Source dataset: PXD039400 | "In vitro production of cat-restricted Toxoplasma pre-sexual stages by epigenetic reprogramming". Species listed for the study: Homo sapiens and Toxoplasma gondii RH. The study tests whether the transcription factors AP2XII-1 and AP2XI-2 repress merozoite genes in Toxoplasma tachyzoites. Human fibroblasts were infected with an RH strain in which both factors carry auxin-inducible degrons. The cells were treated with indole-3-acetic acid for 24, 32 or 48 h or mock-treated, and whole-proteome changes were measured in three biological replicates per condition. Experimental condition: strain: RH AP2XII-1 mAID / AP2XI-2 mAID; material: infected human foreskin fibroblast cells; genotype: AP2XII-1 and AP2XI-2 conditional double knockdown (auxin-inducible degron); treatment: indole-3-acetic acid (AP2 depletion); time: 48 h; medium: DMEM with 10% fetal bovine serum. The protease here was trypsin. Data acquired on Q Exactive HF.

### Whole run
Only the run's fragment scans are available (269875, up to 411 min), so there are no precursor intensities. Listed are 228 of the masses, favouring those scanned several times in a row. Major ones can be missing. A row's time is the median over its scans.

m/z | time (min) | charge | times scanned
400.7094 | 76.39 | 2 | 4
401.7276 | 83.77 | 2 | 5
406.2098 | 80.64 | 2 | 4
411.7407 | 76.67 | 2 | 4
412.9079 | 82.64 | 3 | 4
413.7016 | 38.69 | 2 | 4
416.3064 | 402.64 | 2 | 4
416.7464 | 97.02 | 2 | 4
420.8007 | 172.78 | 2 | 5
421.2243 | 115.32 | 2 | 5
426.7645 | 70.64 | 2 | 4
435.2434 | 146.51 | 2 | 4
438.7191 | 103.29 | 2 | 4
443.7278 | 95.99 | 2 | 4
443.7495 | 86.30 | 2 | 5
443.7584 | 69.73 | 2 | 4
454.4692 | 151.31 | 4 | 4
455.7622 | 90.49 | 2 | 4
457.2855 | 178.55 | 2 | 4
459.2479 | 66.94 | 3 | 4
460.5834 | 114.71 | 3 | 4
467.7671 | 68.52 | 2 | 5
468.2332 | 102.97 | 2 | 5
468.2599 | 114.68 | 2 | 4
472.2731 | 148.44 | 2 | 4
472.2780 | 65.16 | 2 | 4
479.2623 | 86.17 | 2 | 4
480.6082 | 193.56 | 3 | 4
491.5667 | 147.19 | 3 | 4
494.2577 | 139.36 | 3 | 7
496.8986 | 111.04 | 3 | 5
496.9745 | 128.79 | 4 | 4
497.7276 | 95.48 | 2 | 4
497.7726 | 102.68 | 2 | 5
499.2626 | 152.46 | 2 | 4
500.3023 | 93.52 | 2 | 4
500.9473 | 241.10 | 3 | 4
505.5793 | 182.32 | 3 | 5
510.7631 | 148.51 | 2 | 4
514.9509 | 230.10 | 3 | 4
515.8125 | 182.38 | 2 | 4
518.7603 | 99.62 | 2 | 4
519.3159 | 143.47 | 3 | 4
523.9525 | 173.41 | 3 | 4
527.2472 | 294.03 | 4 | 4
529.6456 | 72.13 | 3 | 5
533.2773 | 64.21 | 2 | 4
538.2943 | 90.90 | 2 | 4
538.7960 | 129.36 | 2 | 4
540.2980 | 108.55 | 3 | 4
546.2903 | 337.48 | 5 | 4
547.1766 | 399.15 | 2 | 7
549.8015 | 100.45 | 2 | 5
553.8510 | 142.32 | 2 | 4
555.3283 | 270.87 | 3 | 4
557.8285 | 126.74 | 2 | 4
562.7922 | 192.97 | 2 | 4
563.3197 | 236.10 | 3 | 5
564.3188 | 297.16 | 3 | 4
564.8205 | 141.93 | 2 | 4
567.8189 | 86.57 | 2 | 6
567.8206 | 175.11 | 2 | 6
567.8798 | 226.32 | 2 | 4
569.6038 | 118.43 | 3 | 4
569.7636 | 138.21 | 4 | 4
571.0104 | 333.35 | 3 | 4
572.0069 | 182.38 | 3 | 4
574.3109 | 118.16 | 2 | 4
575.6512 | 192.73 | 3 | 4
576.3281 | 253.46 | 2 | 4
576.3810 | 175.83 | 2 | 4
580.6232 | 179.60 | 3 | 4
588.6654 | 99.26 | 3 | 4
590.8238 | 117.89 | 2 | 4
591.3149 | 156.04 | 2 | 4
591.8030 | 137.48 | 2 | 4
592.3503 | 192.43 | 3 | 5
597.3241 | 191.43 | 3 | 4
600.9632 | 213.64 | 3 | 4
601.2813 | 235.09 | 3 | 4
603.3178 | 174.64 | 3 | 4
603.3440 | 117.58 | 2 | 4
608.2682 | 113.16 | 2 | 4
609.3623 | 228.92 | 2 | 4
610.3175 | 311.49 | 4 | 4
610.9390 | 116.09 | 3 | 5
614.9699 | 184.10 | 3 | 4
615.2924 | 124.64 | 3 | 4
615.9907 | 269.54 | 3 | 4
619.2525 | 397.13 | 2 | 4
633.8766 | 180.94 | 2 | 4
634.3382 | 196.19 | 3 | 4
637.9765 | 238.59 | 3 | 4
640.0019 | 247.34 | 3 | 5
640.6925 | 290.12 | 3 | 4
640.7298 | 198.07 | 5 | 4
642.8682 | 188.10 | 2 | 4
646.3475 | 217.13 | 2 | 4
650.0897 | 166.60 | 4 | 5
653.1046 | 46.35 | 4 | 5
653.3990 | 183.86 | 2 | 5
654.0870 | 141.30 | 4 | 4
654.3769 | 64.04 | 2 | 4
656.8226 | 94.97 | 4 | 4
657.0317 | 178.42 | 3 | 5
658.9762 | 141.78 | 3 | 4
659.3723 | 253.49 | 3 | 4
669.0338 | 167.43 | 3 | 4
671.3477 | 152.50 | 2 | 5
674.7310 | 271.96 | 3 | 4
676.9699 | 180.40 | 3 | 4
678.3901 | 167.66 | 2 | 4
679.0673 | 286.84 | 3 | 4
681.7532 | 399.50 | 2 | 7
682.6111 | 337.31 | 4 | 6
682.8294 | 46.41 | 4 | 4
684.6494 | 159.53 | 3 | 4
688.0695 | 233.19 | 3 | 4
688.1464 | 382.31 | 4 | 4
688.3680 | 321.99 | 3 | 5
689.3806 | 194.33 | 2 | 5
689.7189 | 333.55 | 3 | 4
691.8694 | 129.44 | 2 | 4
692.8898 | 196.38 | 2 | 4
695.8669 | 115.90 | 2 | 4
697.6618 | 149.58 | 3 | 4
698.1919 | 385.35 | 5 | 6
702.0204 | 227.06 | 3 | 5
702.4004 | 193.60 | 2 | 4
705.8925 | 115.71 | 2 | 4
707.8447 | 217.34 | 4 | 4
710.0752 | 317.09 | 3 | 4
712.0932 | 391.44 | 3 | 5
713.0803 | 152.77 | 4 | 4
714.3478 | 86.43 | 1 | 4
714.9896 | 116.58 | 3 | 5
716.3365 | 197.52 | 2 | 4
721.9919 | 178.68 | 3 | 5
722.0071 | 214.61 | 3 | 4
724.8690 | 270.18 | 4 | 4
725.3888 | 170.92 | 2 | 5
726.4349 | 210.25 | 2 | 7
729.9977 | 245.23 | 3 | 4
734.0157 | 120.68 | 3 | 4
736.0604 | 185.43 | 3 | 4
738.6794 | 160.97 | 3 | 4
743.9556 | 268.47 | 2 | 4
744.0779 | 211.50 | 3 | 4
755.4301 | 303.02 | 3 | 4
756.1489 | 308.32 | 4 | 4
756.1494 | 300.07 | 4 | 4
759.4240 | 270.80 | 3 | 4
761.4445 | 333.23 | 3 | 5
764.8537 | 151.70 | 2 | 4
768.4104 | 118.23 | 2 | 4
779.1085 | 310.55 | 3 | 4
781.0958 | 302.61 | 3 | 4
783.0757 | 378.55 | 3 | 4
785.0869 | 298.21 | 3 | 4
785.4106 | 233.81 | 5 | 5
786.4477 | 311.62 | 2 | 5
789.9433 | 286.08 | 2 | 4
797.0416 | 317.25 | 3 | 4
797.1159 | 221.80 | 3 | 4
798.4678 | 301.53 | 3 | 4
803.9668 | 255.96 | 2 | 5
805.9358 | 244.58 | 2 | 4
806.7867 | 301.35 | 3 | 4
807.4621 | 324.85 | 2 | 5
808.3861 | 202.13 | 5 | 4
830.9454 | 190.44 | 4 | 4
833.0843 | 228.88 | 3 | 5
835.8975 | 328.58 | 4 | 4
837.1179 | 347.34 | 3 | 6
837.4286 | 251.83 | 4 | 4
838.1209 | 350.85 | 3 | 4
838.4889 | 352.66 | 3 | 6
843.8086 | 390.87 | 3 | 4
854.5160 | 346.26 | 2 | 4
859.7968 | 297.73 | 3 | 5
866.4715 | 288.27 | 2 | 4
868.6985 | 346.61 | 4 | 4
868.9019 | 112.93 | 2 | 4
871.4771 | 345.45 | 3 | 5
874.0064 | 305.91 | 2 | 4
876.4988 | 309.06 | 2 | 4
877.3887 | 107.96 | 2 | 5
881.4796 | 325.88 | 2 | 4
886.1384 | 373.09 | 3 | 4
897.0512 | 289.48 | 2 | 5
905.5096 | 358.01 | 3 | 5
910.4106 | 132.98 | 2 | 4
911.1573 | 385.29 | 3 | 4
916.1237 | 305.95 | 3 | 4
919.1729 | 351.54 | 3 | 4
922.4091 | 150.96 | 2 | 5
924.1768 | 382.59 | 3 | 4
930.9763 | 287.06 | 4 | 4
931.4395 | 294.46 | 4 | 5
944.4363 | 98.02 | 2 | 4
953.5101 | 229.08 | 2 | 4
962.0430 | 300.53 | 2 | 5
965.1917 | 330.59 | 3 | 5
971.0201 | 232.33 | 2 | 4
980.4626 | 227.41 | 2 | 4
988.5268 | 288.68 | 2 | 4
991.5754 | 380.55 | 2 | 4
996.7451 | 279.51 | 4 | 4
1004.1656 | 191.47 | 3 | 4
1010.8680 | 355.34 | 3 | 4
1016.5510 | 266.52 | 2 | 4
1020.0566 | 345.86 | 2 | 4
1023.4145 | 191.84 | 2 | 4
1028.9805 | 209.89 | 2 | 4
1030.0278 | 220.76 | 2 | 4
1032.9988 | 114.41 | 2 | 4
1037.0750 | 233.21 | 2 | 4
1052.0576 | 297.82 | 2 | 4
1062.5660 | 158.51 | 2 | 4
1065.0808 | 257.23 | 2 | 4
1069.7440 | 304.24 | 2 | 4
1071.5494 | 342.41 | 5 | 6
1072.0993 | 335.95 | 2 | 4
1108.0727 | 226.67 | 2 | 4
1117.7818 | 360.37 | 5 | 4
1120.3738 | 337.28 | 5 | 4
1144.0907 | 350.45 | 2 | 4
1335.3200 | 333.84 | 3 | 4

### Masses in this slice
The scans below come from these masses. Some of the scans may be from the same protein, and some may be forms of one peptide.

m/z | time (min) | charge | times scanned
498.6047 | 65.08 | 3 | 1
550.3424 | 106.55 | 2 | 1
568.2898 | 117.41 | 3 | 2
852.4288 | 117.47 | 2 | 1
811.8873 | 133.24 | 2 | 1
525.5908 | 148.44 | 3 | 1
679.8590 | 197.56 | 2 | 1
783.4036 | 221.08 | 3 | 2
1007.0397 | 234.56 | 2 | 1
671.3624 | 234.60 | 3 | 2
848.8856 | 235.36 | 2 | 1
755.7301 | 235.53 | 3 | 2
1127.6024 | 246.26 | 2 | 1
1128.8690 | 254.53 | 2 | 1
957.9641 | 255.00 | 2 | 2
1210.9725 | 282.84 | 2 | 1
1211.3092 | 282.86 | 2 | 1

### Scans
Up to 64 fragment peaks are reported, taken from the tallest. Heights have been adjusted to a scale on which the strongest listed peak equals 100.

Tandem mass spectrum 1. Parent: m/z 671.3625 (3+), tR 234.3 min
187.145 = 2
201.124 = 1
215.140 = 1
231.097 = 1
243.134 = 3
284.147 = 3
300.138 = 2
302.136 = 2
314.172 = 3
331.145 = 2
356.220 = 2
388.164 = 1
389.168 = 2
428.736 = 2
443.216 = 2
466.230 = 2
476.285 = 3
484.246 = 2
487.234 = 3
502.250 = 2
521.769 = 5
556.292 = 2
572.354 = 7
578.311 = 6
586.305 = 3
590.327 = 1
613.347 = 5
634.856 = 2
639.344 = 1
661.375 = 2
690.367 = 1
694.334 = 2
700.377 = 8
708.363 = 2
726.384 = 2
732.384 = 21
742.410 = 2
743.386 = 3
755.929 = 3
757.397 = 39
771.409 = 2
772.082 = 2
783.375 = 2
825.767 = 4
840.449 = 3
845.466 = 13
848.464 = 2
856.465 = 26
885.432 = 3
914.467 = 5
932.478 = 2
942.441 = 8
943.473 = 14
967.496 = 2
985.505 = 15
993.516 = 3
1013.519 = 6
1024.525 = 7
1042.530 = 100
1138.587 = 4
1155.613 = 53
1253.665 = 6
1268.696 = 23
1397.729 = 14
Interpretation: LSTEALELLGEVGSHTSLR
P(correct): 99%
Annotation:
201.124  b2
215.140  internal LE-CO
231.097  internal TE
243.134  internal LE
302.136  internal TEA
314.172  internal EAL
356.220  internal LEL
389.168  internal STEA
428.736  y8++
443.216  internal EALE
476.285  y4
484.246  b5-H2O
502.250  b5
521.769  y10++
578.311  y11++
613.347  y5
634.856  y12++
690.367  y13-H2O++
700.377  y6
757.397  y7
856.465  y8
967.496  y9-H2O
985.505  y9
1024.525  y10-H2O
1042.530  y10
1155.613  y11
1268.696  y12
1397.729  y13

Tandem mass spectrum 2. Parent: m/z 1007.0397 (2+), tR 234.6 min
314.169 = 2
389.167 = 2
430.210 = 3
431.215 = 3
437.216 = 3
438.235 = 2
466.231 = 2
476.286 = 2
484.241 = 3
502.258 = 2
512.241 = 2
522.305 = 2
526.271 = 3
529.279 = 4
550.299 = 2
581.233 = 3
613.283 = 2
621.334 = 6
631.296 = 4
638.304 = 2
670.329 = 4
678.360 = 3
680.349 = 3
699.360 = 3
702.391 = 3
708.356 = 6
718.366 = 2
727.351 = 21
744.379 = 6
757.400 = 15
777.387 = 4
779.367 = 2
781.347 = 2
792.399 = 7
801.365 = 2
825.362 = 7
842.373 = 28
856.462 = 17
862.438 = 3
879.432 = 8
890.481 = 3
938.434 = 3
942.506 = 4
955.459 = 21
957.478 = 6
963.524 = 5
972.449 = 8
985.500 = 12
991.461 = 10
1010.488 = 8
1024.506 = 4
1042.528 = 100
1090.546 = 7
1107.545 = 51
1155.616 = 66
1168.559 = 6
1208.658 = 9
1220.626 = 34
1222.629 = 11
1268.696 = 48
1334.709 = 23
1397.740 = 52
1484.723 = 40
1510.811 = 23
Interpretation: LSTEALELLGEVGSHTSLR selected as M+1
P(correct): 99%
Annotation:
314.169  internal EAL
389.167  internal STEA
431.215  b4
476.286  y4
484.241  b5-H2O
502.258  b5
744.379  b7
757.400  y7
856.462  y8
985.500  y9
1024.506  y10-H2O
1042.528  y10
1155.616  y11
1268.696  y12
1397.740  y13
1510.811  y14

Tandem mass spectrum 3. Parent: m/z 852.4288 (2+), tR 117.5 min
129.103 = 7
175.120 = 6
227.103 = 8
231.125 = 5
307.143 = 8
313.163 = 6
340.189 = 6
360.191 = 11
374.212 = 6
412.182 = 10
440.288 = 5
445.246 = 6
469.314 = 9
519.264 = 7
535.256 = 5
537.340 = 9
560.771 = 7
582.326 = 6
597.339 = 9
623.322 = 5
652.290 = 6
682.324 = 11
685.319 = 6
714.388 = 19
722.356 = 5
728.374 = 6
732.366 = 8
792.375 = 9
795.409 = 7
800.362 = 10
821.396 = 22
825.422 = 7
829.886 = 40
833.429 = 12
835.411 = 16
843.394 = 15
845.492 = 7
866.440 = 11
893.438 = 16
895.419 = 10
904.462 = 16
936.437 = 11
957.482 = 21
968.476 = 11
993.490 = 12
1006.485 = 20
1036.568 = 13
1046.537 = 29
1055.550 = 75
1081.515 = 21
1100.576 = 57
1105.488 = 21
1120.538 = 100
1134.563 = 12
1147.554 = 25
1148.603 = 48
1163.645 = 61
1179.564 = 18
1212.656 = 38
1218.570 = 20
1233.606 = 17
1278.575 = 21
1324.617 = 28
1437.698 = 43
Interpretation: KHIEDVDALFLDC(cam)K selected as M+1
P(correct): 90%
Annotation:
129.103  y1-H2O
307.143  y2
535.256  y4
623.322  b5
682.324  y5
795.409  y6
866.440  y7
1324.617  y11
1437.698  y12

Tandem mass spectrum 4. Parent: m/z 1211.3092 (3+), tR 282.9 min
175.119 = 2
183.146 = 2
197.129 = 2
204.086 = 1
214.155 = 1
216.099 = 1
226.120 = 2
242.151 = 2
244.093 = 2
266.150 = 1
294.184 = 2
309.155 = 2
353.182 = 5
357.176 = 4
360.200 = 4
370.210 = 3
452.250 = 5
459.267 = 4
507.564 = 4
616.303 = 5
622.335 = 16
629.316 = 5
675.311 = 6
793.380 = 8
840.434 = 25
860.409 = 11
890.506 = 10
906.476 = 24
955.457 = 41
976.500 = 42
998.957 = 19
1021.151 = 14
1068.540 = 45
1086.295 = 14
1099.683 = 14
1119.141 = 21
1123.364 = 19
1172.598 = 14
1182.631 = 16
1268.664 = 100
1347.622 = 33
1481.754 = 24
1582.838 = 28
Interpretation: QLQVLGSVKPLSSTETYTNTGGVSLLDFAYVGQR selected as M+3
P(correct): 85%
Annotation:
175.119  y1
214.155  a2
216.099  internal TN
242.151  b2
353.182  b3-NH3
360.200  y3
370.210  b3
452.250  b4-NH3
459.267  y4
622.335  y5
840.434  y7
955.457  y8
1068.540  y9
1172.598  b23-NH3++
1268.664  y11
1481.754  y14
1582.838  y15

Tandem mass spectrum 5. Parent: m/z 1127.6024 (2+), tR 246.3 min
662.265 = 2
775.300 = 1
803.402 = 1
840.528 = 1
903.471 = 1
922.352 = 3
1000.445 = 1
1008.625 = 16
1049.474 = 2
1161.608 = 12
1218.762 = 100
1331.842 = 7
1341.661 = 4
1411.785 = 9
Interpretation: ATEASSDMEIPIPAPVVVAVTR selected as M+1
P(correct): 60%
Annotation:
662.265  b7
775.300  b8-H2O
840.528  y8
922.352  b9
1008.625  y10
1218.762  y12
1331.842  y13

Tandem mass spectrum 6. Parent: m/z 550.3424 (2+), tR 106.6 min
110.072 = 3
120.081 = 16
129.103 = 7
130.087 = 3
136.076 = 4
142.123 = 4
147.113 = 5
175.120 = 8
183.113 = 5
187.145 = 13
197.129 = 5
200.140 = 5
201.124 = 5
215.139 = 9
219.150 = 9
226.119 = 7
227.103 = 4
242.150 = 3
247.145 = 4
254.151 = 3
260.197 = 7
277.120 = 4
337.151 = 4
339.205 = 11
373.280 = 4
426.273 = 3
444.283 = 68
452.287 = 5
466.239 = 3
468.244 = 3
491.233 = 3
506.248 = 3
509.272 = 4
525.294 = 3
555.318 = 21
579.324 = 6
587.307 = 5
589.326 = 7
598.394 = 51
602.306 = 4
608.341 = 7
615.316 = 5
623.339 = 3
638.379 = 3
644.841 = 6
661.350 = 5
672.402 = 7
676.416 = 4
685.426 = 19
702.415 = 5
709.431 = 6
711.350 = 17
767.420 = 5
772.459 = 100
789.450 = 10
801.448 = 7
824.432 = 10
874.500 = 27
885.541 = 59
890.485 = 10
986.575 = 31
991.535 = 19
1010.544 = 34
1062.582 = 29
Interpretation: LTISIQPSIK
P(correct): 99%
Annotation:
129.103  y1-H2O
130.087  y1-NH3
147.113  y1
183.113  internal IS-H2O
187.145  a2
197.129  b2-H2O
201.124  internal IS
215.139  b2
226.119  internal QP
242.150  internal IQ
260.197  y2
339.205  internal IQP
426.273  y4-H2O
444.283  y4
555.318  y5-NH3
685.426  y6
772.459  y7
885.541  y8

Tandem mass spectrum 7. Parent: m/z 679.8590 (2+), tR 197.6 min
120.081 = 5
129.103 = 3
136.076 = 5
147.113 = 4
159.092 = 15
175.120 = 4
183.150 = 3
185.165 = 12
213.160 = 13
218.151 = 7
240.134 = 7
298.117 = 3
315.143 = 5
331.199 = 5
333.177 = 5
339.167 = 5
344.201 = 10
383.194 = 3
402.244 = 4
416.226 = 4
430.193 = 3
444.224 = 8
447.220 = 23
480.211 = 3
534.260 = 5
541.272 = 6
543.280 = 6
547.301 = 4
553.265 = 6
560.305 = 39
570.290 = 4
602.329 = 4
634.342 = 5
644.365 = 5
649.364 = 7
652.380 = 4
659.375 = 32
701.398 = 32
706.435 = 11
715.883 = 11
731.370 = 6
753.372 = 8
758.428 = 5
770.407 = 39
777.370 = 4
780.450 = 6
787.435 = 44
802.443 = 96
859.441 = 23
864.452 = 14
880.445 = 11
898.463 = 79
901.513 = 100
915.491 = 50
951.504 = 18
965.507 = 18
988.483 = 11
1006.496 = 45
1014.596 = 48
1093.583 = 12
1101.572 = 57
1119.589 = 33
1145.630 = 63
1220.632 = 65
Interpretation: GSLWQQVLNDAK
P(correct): 99%
Annotation:
129.103  y1-H2O
147.113  y1
159.092  immonium W
218.151  y2
240.134  b3-H2O
333.177  y3
430.193  y4-NH3
444.224  b4
447.220  y4
543.280  y5-NH3
560.305  y5
659.375  y6
770.407  y7-NH3
787.435  y7
898.463  y8-NH3
915.491  y8
1101.572  y9
Likely also present: LVMLVTGIENIR (2+, m/z 679.40): y1 175.120, b2 213.160, b3 344.201, y3 402.244, y6 701.398, y7 802.443, y8 901.513, y9 1014.596, y10 1145.630

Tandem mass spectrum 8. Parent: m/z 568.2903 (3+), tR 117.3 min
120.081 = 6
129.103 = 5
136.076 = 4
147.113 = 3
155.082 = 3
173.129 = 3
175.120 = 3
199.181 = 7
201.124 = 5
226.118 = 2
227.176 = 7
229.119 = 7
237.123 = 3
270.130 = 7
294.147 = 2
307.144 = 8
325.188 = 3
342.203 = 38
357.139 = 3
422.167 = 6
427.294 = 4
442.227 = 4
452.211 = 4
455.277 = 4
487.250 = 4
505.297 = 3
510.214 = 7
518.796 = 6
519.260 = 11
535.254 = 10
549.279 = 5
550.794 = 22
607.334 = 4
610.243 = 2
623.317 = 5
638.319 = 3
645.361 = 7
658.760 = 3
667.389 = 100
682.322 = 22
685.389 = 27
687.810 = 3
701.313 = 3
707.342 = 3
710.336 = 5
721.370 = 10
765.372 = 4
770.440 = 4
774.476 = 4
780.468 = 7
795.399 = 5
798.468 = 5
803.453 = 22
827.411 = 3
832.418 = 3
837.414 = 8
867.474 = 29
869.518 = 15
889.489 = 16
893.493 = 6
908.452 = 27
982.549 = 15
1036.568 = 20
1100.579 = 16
Interpretation: KHIEDVDALFLDC(cam)K
P(correct): 99%
Annotation:
120.081  immonium F
129.103  y1-H2O
147.113  y1
307.144  y2
422.167  y3
535.254  y4
623.317  b5
682.322  y5
710.336  y12-H2O++
795.399  y6
837.414  b7
908.452  b8

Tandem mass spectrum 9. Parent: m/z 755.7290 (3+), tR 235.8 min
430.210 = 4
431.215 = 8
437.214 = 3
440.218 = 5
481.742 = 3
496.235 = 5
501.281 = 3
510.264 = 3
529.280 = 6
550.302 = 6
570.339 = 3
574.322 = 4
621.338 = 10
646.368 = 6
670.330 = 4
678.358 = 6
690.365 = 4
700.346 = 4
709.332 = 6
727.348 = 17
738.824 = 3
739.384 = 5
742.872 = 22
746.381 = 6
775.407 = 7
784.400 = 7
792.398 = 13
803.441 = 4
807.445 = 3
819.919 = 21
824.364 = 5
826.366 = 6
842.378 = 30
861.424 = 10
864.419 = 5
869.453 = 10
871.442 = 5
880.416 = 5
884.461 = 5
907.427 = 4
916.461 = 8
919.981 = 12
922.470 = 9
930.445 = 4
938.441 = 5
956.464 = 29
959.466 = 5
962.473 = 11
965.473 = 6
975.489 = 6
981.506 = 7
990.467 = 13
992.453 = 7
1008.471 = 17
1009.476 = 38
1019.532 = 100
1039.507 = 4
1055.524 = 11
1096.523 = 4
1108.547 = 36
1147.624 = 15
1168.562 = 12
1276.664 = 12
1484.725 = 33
Interpretation: AVQQTVAGSFEKPFEAWITR
P(correct): 99%
Annotation:
510.264  y8++
574.322  y9++
646.368  y5
775.407  y6
784.400  y13++
819.919  y14++
869.453  y15++
919.981  y16++
922.470  y7
930.445  b17-NH3++
975.489  y17-NH3++
1019.532  y8
1039.507  y18-NH3++
1147.624  y9
1276.664  y10

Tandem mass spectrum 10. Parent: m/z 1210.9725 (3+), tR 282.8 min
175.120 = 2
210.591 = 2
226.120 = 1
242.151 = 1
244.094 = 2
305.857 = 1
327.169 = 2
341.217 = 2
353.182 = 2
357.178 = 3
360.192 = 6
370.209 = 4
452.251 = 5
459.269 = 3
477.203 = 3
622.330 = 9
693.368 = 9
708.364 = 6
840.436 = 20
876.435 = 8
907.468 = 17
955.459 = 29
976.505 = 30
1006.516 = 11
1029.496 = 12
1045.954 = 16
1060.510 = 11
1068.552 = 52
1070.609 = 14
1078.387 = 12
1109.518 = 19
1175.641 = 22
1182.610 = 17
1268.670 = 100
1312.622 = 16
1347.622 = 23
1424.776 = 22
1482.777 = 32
Interpretation: QLQVLGSVKPLSSTETYTNTGGVSLLDFAYVGQR selected as M+2
P(correct): 85%
Competing matches: QLQVLGSVKPLSSTETYTN(deam)TGGVSLLDFAYVGQR selected as M+1 [5%]
Annotation (first sequence):
175.120  y1
242.151  b2
341.217  internal LQV
353.182  b3-NH3
370.209  b3
452.251  b4-NH3
459.269  y4
622.330  y5
693.368  y6
840.436  y7
955.459  y8
1068.552  y9
1268.670  y11
1424.776  y13

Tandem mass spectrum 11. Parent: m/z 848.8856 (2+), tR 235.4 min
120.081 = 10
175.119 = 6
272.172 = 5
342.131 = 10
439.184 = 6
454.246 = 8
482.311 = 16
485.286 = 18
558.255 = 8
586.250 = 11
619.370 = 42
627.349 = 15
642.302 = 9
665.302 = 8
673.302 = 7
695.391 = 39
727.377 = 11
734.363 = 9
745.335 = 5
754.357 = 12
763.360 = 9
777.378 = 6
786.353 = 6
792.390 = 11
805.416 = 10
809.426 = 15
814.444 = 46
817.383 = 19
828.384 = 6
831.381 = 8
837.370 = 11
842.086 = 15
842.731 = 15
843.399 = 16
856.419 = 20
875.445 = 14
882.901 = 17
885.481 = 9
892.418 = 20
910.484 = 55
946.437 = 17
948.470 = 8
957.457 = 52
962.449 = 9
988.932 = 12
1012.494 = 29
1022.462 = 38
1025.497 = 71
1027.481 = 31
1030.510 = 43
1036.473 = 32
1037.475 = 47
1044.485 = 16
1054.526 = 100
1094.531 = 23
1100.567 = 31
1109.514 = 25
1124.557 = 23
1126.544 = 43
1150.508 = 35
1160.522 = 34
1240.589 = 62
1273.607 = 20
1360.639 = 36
Interpretation: (ac)-M(ox)FSFNMFDHPIPR
P(correct): 99%
Annotation:
120.081  immonium F
175.119  y1
272.172  y2
482.311  y4
619.370  y5
754.357  y12++
1012.494  y8
1109.514  y9-NH3
1126.544  y9
1273.607  y10
1360.639  y11

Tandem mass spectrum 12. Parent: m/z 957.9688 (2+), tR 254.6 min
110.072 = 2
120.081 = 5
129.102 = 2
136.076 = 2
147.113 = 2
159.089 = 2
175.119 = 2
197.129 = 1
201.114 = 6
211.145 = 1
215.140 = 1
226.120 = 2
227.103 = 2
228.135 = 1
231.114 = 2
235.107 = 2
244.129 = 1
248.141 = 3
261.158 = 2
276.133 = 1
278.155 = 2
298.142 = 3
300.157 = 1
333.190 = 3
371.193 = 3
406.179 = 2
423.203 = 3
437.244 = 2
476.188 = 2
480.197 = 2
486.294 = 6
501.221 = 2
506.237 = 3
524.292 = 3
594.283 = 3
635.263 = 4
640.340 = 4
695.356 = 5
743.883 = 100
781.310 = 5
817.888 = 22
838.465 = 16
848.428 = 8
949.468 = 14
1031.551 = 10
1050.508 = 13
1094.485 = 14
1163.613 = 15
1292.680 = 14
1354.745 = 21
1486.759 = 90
Interpretation: AEPMPPELTTWLTDASR
P(correct): 99%
Annotation:
159.089  immonium W
175.119  y1
197.129  internal LT-H2O
215.140  internal LT
227.103  internal EP
298.142  b3
333.190  y3
437.244  internal PPEL
695.356  y12++
743.883  y13++
848.428  y7
949.468  y8
1050.508  y9
1163.613  y10
1486.759  y13

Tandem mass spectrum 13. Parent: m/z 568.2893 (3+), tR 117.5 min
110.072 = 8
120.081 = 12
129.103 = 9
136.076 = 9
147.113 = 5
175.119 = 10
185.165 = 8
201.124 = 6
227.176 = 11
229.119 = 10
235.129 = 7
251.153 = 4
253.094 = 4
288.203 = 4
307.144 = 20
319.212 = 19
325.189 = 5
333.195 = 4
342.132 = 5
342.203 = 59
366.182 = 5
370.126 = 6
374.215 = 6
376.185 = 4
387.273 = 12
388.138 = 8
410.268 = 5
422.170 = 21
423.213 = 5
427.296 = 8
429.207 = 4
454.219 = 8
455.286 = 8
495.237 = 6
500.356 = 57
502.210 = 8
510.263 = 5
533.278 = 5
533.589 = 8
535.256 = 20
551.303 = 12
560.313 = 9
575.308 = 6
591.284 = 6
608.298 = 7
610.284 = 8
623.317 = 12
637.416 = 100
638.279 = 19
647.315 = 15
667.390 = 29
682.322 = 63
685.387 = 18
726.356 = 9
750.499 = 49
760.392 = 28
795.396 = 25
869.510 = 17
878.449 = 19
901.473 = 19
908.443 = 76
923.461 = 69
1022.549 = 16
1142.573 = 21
Same precursor as scan 8 and at about the same time. Recurring here: scan 8's b5, b8, y1, y2, y3, y4 and y5.
Interpretation: KHIEDVDALFLDC(cam)K
P(correct): 99%
Annotation:
110.072  immonium H
120.081  immonium F
129.103  y1-H2O
147.113  y1
307.144  y2
376.185  internal FLD
422.170  y3
535.256  y4
623.317  b5
682.322  y5
908.443  b8

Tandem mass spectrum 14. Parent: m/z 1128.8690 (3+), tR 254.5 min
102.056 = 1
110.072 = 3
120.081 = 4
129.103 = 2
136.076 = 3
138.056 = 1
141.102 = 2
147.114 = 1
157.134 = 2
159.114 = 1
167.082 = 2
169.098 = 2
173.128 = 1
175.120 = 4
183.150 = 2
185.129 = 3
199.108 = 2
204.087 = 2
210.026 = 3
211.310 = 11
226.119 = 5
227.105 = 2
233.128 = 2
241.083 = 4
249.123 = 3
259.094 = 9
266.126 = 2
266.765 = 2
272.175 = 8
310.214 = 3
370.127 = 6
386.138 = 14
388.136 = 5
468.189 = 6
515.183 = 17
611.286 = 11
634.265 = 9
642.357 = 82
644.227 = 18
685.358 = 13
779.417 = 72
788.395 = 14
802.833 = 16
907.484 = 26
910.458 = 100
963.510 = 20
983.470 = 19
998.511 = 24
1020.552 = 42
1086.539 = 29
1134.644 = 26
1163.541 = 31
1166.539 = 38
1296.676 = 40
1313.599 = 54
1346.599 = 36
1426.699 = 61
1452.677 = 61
Interpretation: C(pyrocam)LEEEEDVSTVDAHSFASVYILQHPELAGR
P(correct): 40%
Annotation:
102.056  immonium E
110.072  immonium H
120.081  immonium F
136.076  immonium Y
175.120  y1
370.127  internal EEE-H2O
386.138  b3
388.136  internal EEE
515.183  b4
642.357  y6
644.227  b5
779.417  y7
907.484  y8
998.511  y18++
1020.552  y9
1426.699  y26-H2O++

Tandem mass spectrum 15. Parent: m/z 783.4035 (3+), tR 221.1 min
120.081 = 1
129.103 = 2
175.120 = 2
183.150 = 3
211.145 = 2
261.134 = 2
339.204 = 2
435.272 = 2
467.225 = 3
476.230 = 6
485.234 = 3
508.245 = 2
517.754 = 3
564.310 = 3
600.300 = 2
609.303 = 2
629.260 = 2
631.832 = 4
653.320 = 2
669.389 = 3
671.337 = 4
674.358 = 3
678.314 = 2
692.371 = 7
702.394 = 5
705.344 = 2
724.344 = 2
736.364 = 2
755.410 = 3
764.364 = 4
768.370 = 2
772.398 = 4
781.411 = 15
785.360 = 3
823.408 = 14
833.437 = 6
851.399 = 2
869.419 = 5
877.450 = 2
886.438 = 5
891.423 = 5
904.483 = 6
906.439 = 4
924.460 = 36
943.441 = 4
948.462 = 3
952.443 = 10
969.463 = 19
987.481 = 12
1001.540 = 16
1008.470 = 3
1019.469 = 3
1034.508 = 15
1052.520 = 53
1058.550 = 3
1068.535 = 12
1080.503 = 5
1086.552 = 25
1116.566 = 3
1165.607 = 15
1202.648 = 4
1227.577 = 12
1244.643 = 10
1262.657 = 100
Interpretation: KLDDQANTTVPIQTMQEFLR
P(correct): 99%
Annotation:
120.081  immonium F
175.120  y1
183.150  internal PI-CO
211.145  internal PI
339.204  b3-H2O
435.272  y3
485.234  b9-H2O++
517.754  y8-H2O++
564.310  y4
600.300  b5
631.832  y10++
653.320  b6-H2O
671.337  b6
674.358  y5-H2O
692.371  y5
823.408  y6
886.438  b8
906.439  y7-H2O
924.460  y7
948.462  b17-H2O++
969.463  b9-H2O
987.481  b9
1034.508  y8-H2O
1052.520  y8
1058.550  a10
1068.535  b10-H2O
1086.552  b10
1165.607  y9
1244.643  y10-H2O
1262.657  y10

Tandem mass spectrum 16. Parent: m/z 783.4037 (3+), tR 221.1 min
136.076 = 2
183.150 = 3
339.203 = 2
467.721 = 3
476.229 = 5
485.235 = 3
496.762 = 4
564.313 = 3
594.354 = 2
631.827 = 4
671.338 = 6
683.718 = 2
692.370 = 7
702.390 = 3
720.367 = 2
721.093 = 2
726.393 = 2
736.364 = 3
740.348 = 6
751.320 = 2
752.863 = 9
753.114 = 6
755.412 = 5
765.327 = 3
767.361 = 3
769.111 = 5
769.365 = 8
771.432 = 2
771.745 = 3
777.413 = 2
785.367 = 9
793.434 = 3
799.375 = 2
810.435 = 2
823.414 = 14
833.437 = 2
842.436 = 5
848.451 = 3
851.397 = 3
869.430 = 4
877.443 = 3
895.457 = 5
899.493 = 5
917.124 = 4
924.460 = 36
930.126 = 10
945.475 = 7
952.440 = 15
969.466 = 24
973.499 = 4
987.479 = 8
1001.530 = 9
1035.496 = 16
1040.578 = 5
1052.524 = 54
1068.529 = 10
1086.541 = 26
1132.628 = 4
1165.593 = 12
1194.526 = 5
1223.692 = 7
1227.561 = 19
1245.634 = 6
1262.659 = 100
The same precursor as scan 15 and at about the same time. The peaks in common include scan 15's y4, y5, y6, y7, y8, y9, y10 and y10++.
Interpretation: KLDDQANTTVPIQTMQEFLR
P(correct): 99%
Annotation:
339.203  b3-H2O
485.235  b9-H2O++
564.313  y4
631.827  y10++
671.338  b6
692.370  y5
767.361  b7-H2O
777.413  p-H2O+++
785.367  b7
823.414  y6
924.460  y7
969.466  b9-H2O
987.479  b9
1035.496  y8-NH3
1052.524  y8
1068.529  b10-H2O
1086.541  b10
1165.593  y9
1245.634  y10-NH3
1262.659  y10

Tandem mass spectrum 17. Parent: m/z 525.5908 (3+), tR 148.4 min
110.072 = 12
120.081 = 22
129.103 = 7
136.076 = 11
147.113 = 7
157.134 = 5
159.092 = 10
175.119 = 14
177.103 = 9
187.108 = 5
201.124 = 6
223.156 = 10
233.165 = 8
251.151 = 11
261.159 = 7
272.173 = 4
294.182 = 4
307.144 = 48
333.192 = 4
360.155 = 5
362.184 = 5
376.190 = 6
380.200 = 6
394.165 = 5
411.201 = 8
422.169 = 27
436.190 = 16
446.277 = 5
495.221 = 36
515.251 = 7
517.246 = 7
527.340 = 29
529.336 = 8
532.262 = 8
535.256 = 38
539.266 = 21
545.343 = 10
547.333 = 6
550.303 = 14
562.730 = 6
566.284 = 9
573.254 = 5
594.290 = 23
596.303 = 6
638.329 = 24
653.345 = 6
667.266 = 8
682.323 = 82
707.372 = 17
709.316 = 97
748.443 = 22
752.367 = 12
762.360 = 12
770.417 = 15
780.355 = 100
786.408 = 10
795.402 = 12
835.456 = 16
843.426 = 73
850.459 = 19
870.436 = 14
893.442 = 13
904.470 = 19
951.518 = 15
Relative to scan 13, the neutral mass is about 128.10 Da lighter. Recurring here: scan 13's y1, y2, y3, y4 and y5. Shifted by that mass: that scan's b5 to 495.221 (b4 here), b8 to 780.355 (b7 here).
Interpretation: HIEDVDALFLDC(cam)K
P(correct): 99%
Annotation:
110.072  immonium H
120.081  immonium F
129.103  y1-H2O
147.113  y1
223.156  a2
233.165  internal LF-CO
251.151  b2
261.159  internal LF
307.144  y2
362.184  b3-H2O
376.190  internal FLD
422.169  y3
495.221  b4
517.246  y4-H2O
532.262  y9-NH3++
535.256  y4
594.290  b5
682.323  y5
709.316  b6
780.355  b7
795.402  y6
893.442  b8

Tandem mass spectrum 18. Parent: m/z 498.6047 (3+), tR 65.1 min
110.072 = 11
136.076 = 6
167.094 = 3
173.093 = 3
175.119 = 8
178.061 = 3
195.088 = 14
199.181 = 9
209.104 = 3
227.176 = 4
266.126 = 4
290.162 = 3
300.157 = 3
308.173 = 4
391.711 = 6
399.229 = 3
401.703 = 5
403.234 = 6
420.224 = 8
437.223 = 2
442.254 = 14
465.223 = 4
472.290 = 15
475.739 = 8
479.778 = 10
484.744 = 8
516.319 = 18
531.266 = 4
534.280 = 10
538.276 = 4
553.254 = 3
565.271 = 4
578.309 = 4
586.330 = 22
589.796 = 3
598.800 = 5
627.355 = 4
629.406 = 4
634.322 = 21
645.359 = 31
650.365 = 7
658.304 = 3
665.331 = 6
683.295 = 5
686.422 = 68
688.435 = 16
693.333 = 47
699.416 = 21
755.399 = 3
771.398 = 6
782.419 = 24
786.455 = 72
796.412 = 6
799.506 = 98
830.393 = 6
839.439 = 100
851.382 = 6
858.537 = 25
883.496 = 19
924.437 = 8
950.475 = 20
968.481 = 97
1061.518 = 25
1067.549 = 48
Interpretation: ILAEVEGHEIVER
P(correct): 99%
Annotation:
110.072  immonium H
167.094  internal GH-CO
175.119  y1
195.088  internal GH
199.181  a2
227.176  b2
300.157  internal AEV
391.711  y6++
403.234  y3
420.224  y7++
475.739  y8-H2O++
484.744  y8++
516.319  y4
534.280  y9++
589.796  y10-H2O++
598.800  y10++
634.322  y11++
645.359  y5
782.419  y6
839.439  y7
950.475  y8-H2O
968.481  y8
1067.549  y9
Likely also present: LPSINPVTR (2+, m/z 498.80): y4 472.290, y5 586.330, y6 699.416, y8 883.496

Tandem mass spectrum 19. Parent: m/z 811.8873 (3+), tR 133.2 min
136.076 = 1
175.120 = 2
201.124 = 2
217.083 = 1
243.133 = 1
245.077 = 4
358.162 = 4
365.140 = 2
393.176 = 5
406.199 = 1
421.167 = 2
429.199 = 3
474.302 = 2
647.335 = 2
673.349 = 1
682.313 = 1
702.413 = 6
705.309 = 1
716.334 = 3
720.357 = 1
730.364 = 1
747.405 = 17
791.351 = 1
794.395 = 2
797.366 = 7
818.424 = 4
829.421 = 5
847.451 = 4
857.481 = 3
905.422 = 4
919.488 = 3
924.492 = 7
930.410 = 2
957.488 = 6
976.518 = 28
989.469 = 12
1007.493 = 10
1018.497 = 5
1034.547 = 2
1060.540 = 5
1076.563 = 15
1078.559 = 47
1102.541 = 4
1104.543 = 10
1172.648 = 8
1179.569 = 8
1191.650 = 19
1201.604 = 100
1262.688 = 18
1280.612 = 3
Interpretation: unassigned

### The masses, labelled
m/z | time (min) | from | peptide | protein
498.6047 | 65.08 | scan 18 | ILAEVEGHEIVER | RuvB-like helicase (B6KS88)
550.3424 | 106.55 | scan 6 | LTISIQPSIK | Dynein light intermediate chain (A0A125YHE0)
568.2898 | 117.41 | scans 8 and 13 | KHIEDVDALFLDC(cam)K | RuvB-like helicase (B6KS88)
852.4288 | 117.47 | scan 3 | KHIEDVDALFLDC(cam)K selected as M+1 | RuvB-like helicase (B6KS88)
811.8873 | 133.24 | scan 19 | unlabelled | -
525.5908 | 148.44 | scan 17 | HIEDVDALFLDC(cam)K | RuvB-like helicase (B6KS88)
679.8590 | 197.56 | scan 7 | GSLWQQVLNDAK | Dynein light intermediate chain (A0A125YHE0)
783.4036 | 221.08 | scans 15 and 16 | KLDDQANTTVPIQTMQEFLR | Dynein light intermediate chain (A0A125YHE0)
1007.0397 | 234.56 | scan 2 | LSTEALELLGEVGSHTSLR selected as M+1 | RuvB-like helicase (B6KS88)
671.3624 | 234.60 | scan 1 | LSTEALELLGEVGSHTSLR | RuvB-like helicase (B6KS88)
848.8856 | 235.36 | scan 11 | (ac)-M(ox)FSFNMFDHPIPR | UFD1
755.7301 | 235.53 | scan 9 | AVQQTVAGSFEKPFEAWITR | Dynein light intermediate chain (A0A125YHE0)
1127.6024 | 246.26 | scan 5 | ATEASSDMEIPIPAPVVVAVTR selected as M+1 (uncertain) | Dynein light intermediate chain (A0A125YHE0), if the peptide is right
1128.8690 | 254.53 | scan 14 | C(pyrocam)LEEEEDVSTVDAHSFASVYILQHPELAGR (only a guess) | Dynein light intermediate chain (A0A125YHE0), if the peptide is right
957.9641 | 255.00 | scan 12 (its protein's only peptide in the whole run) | AEPMPPELTTWLTDASR | Elongation factor Tu GTP-binding domain-containing protein (B9Q585) (rests on one peptide)
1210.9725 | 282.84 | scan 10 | QLQVLGSVKPLSSTETYTNTGGVSLLDFAYVGQR selected as M+2 | Dynein light intermediate chain (A0A125YHE0)
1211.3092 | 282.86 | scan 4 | QLQVLGSVKPLSSTETYTNTGGVSLLDFAYVGQR selected as M+3 | Dynein light intermediate chain (A0A125YHE0)

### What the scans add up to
- Scans 1, 2, 3, 8, 13, 17 and 18: 4 peptides of RuvB-like helicase (BN1205_070360, B6KS88, Toxoplasma gondii). These scans cover residues 422-440 and 451-477 of its 492 residues.
- Scans 4, 6, 7, 9, 10, 15 and 16: 5 peptides of Dynein light intermediate chain (BN1205_004200, A0A125YHE0, Toxoplasma gondii). These scans cover residues 165-176, 203-236, 488-507, 513-532 and 583-592 of its 697 residues. Scans 5 and 14 may belong here too.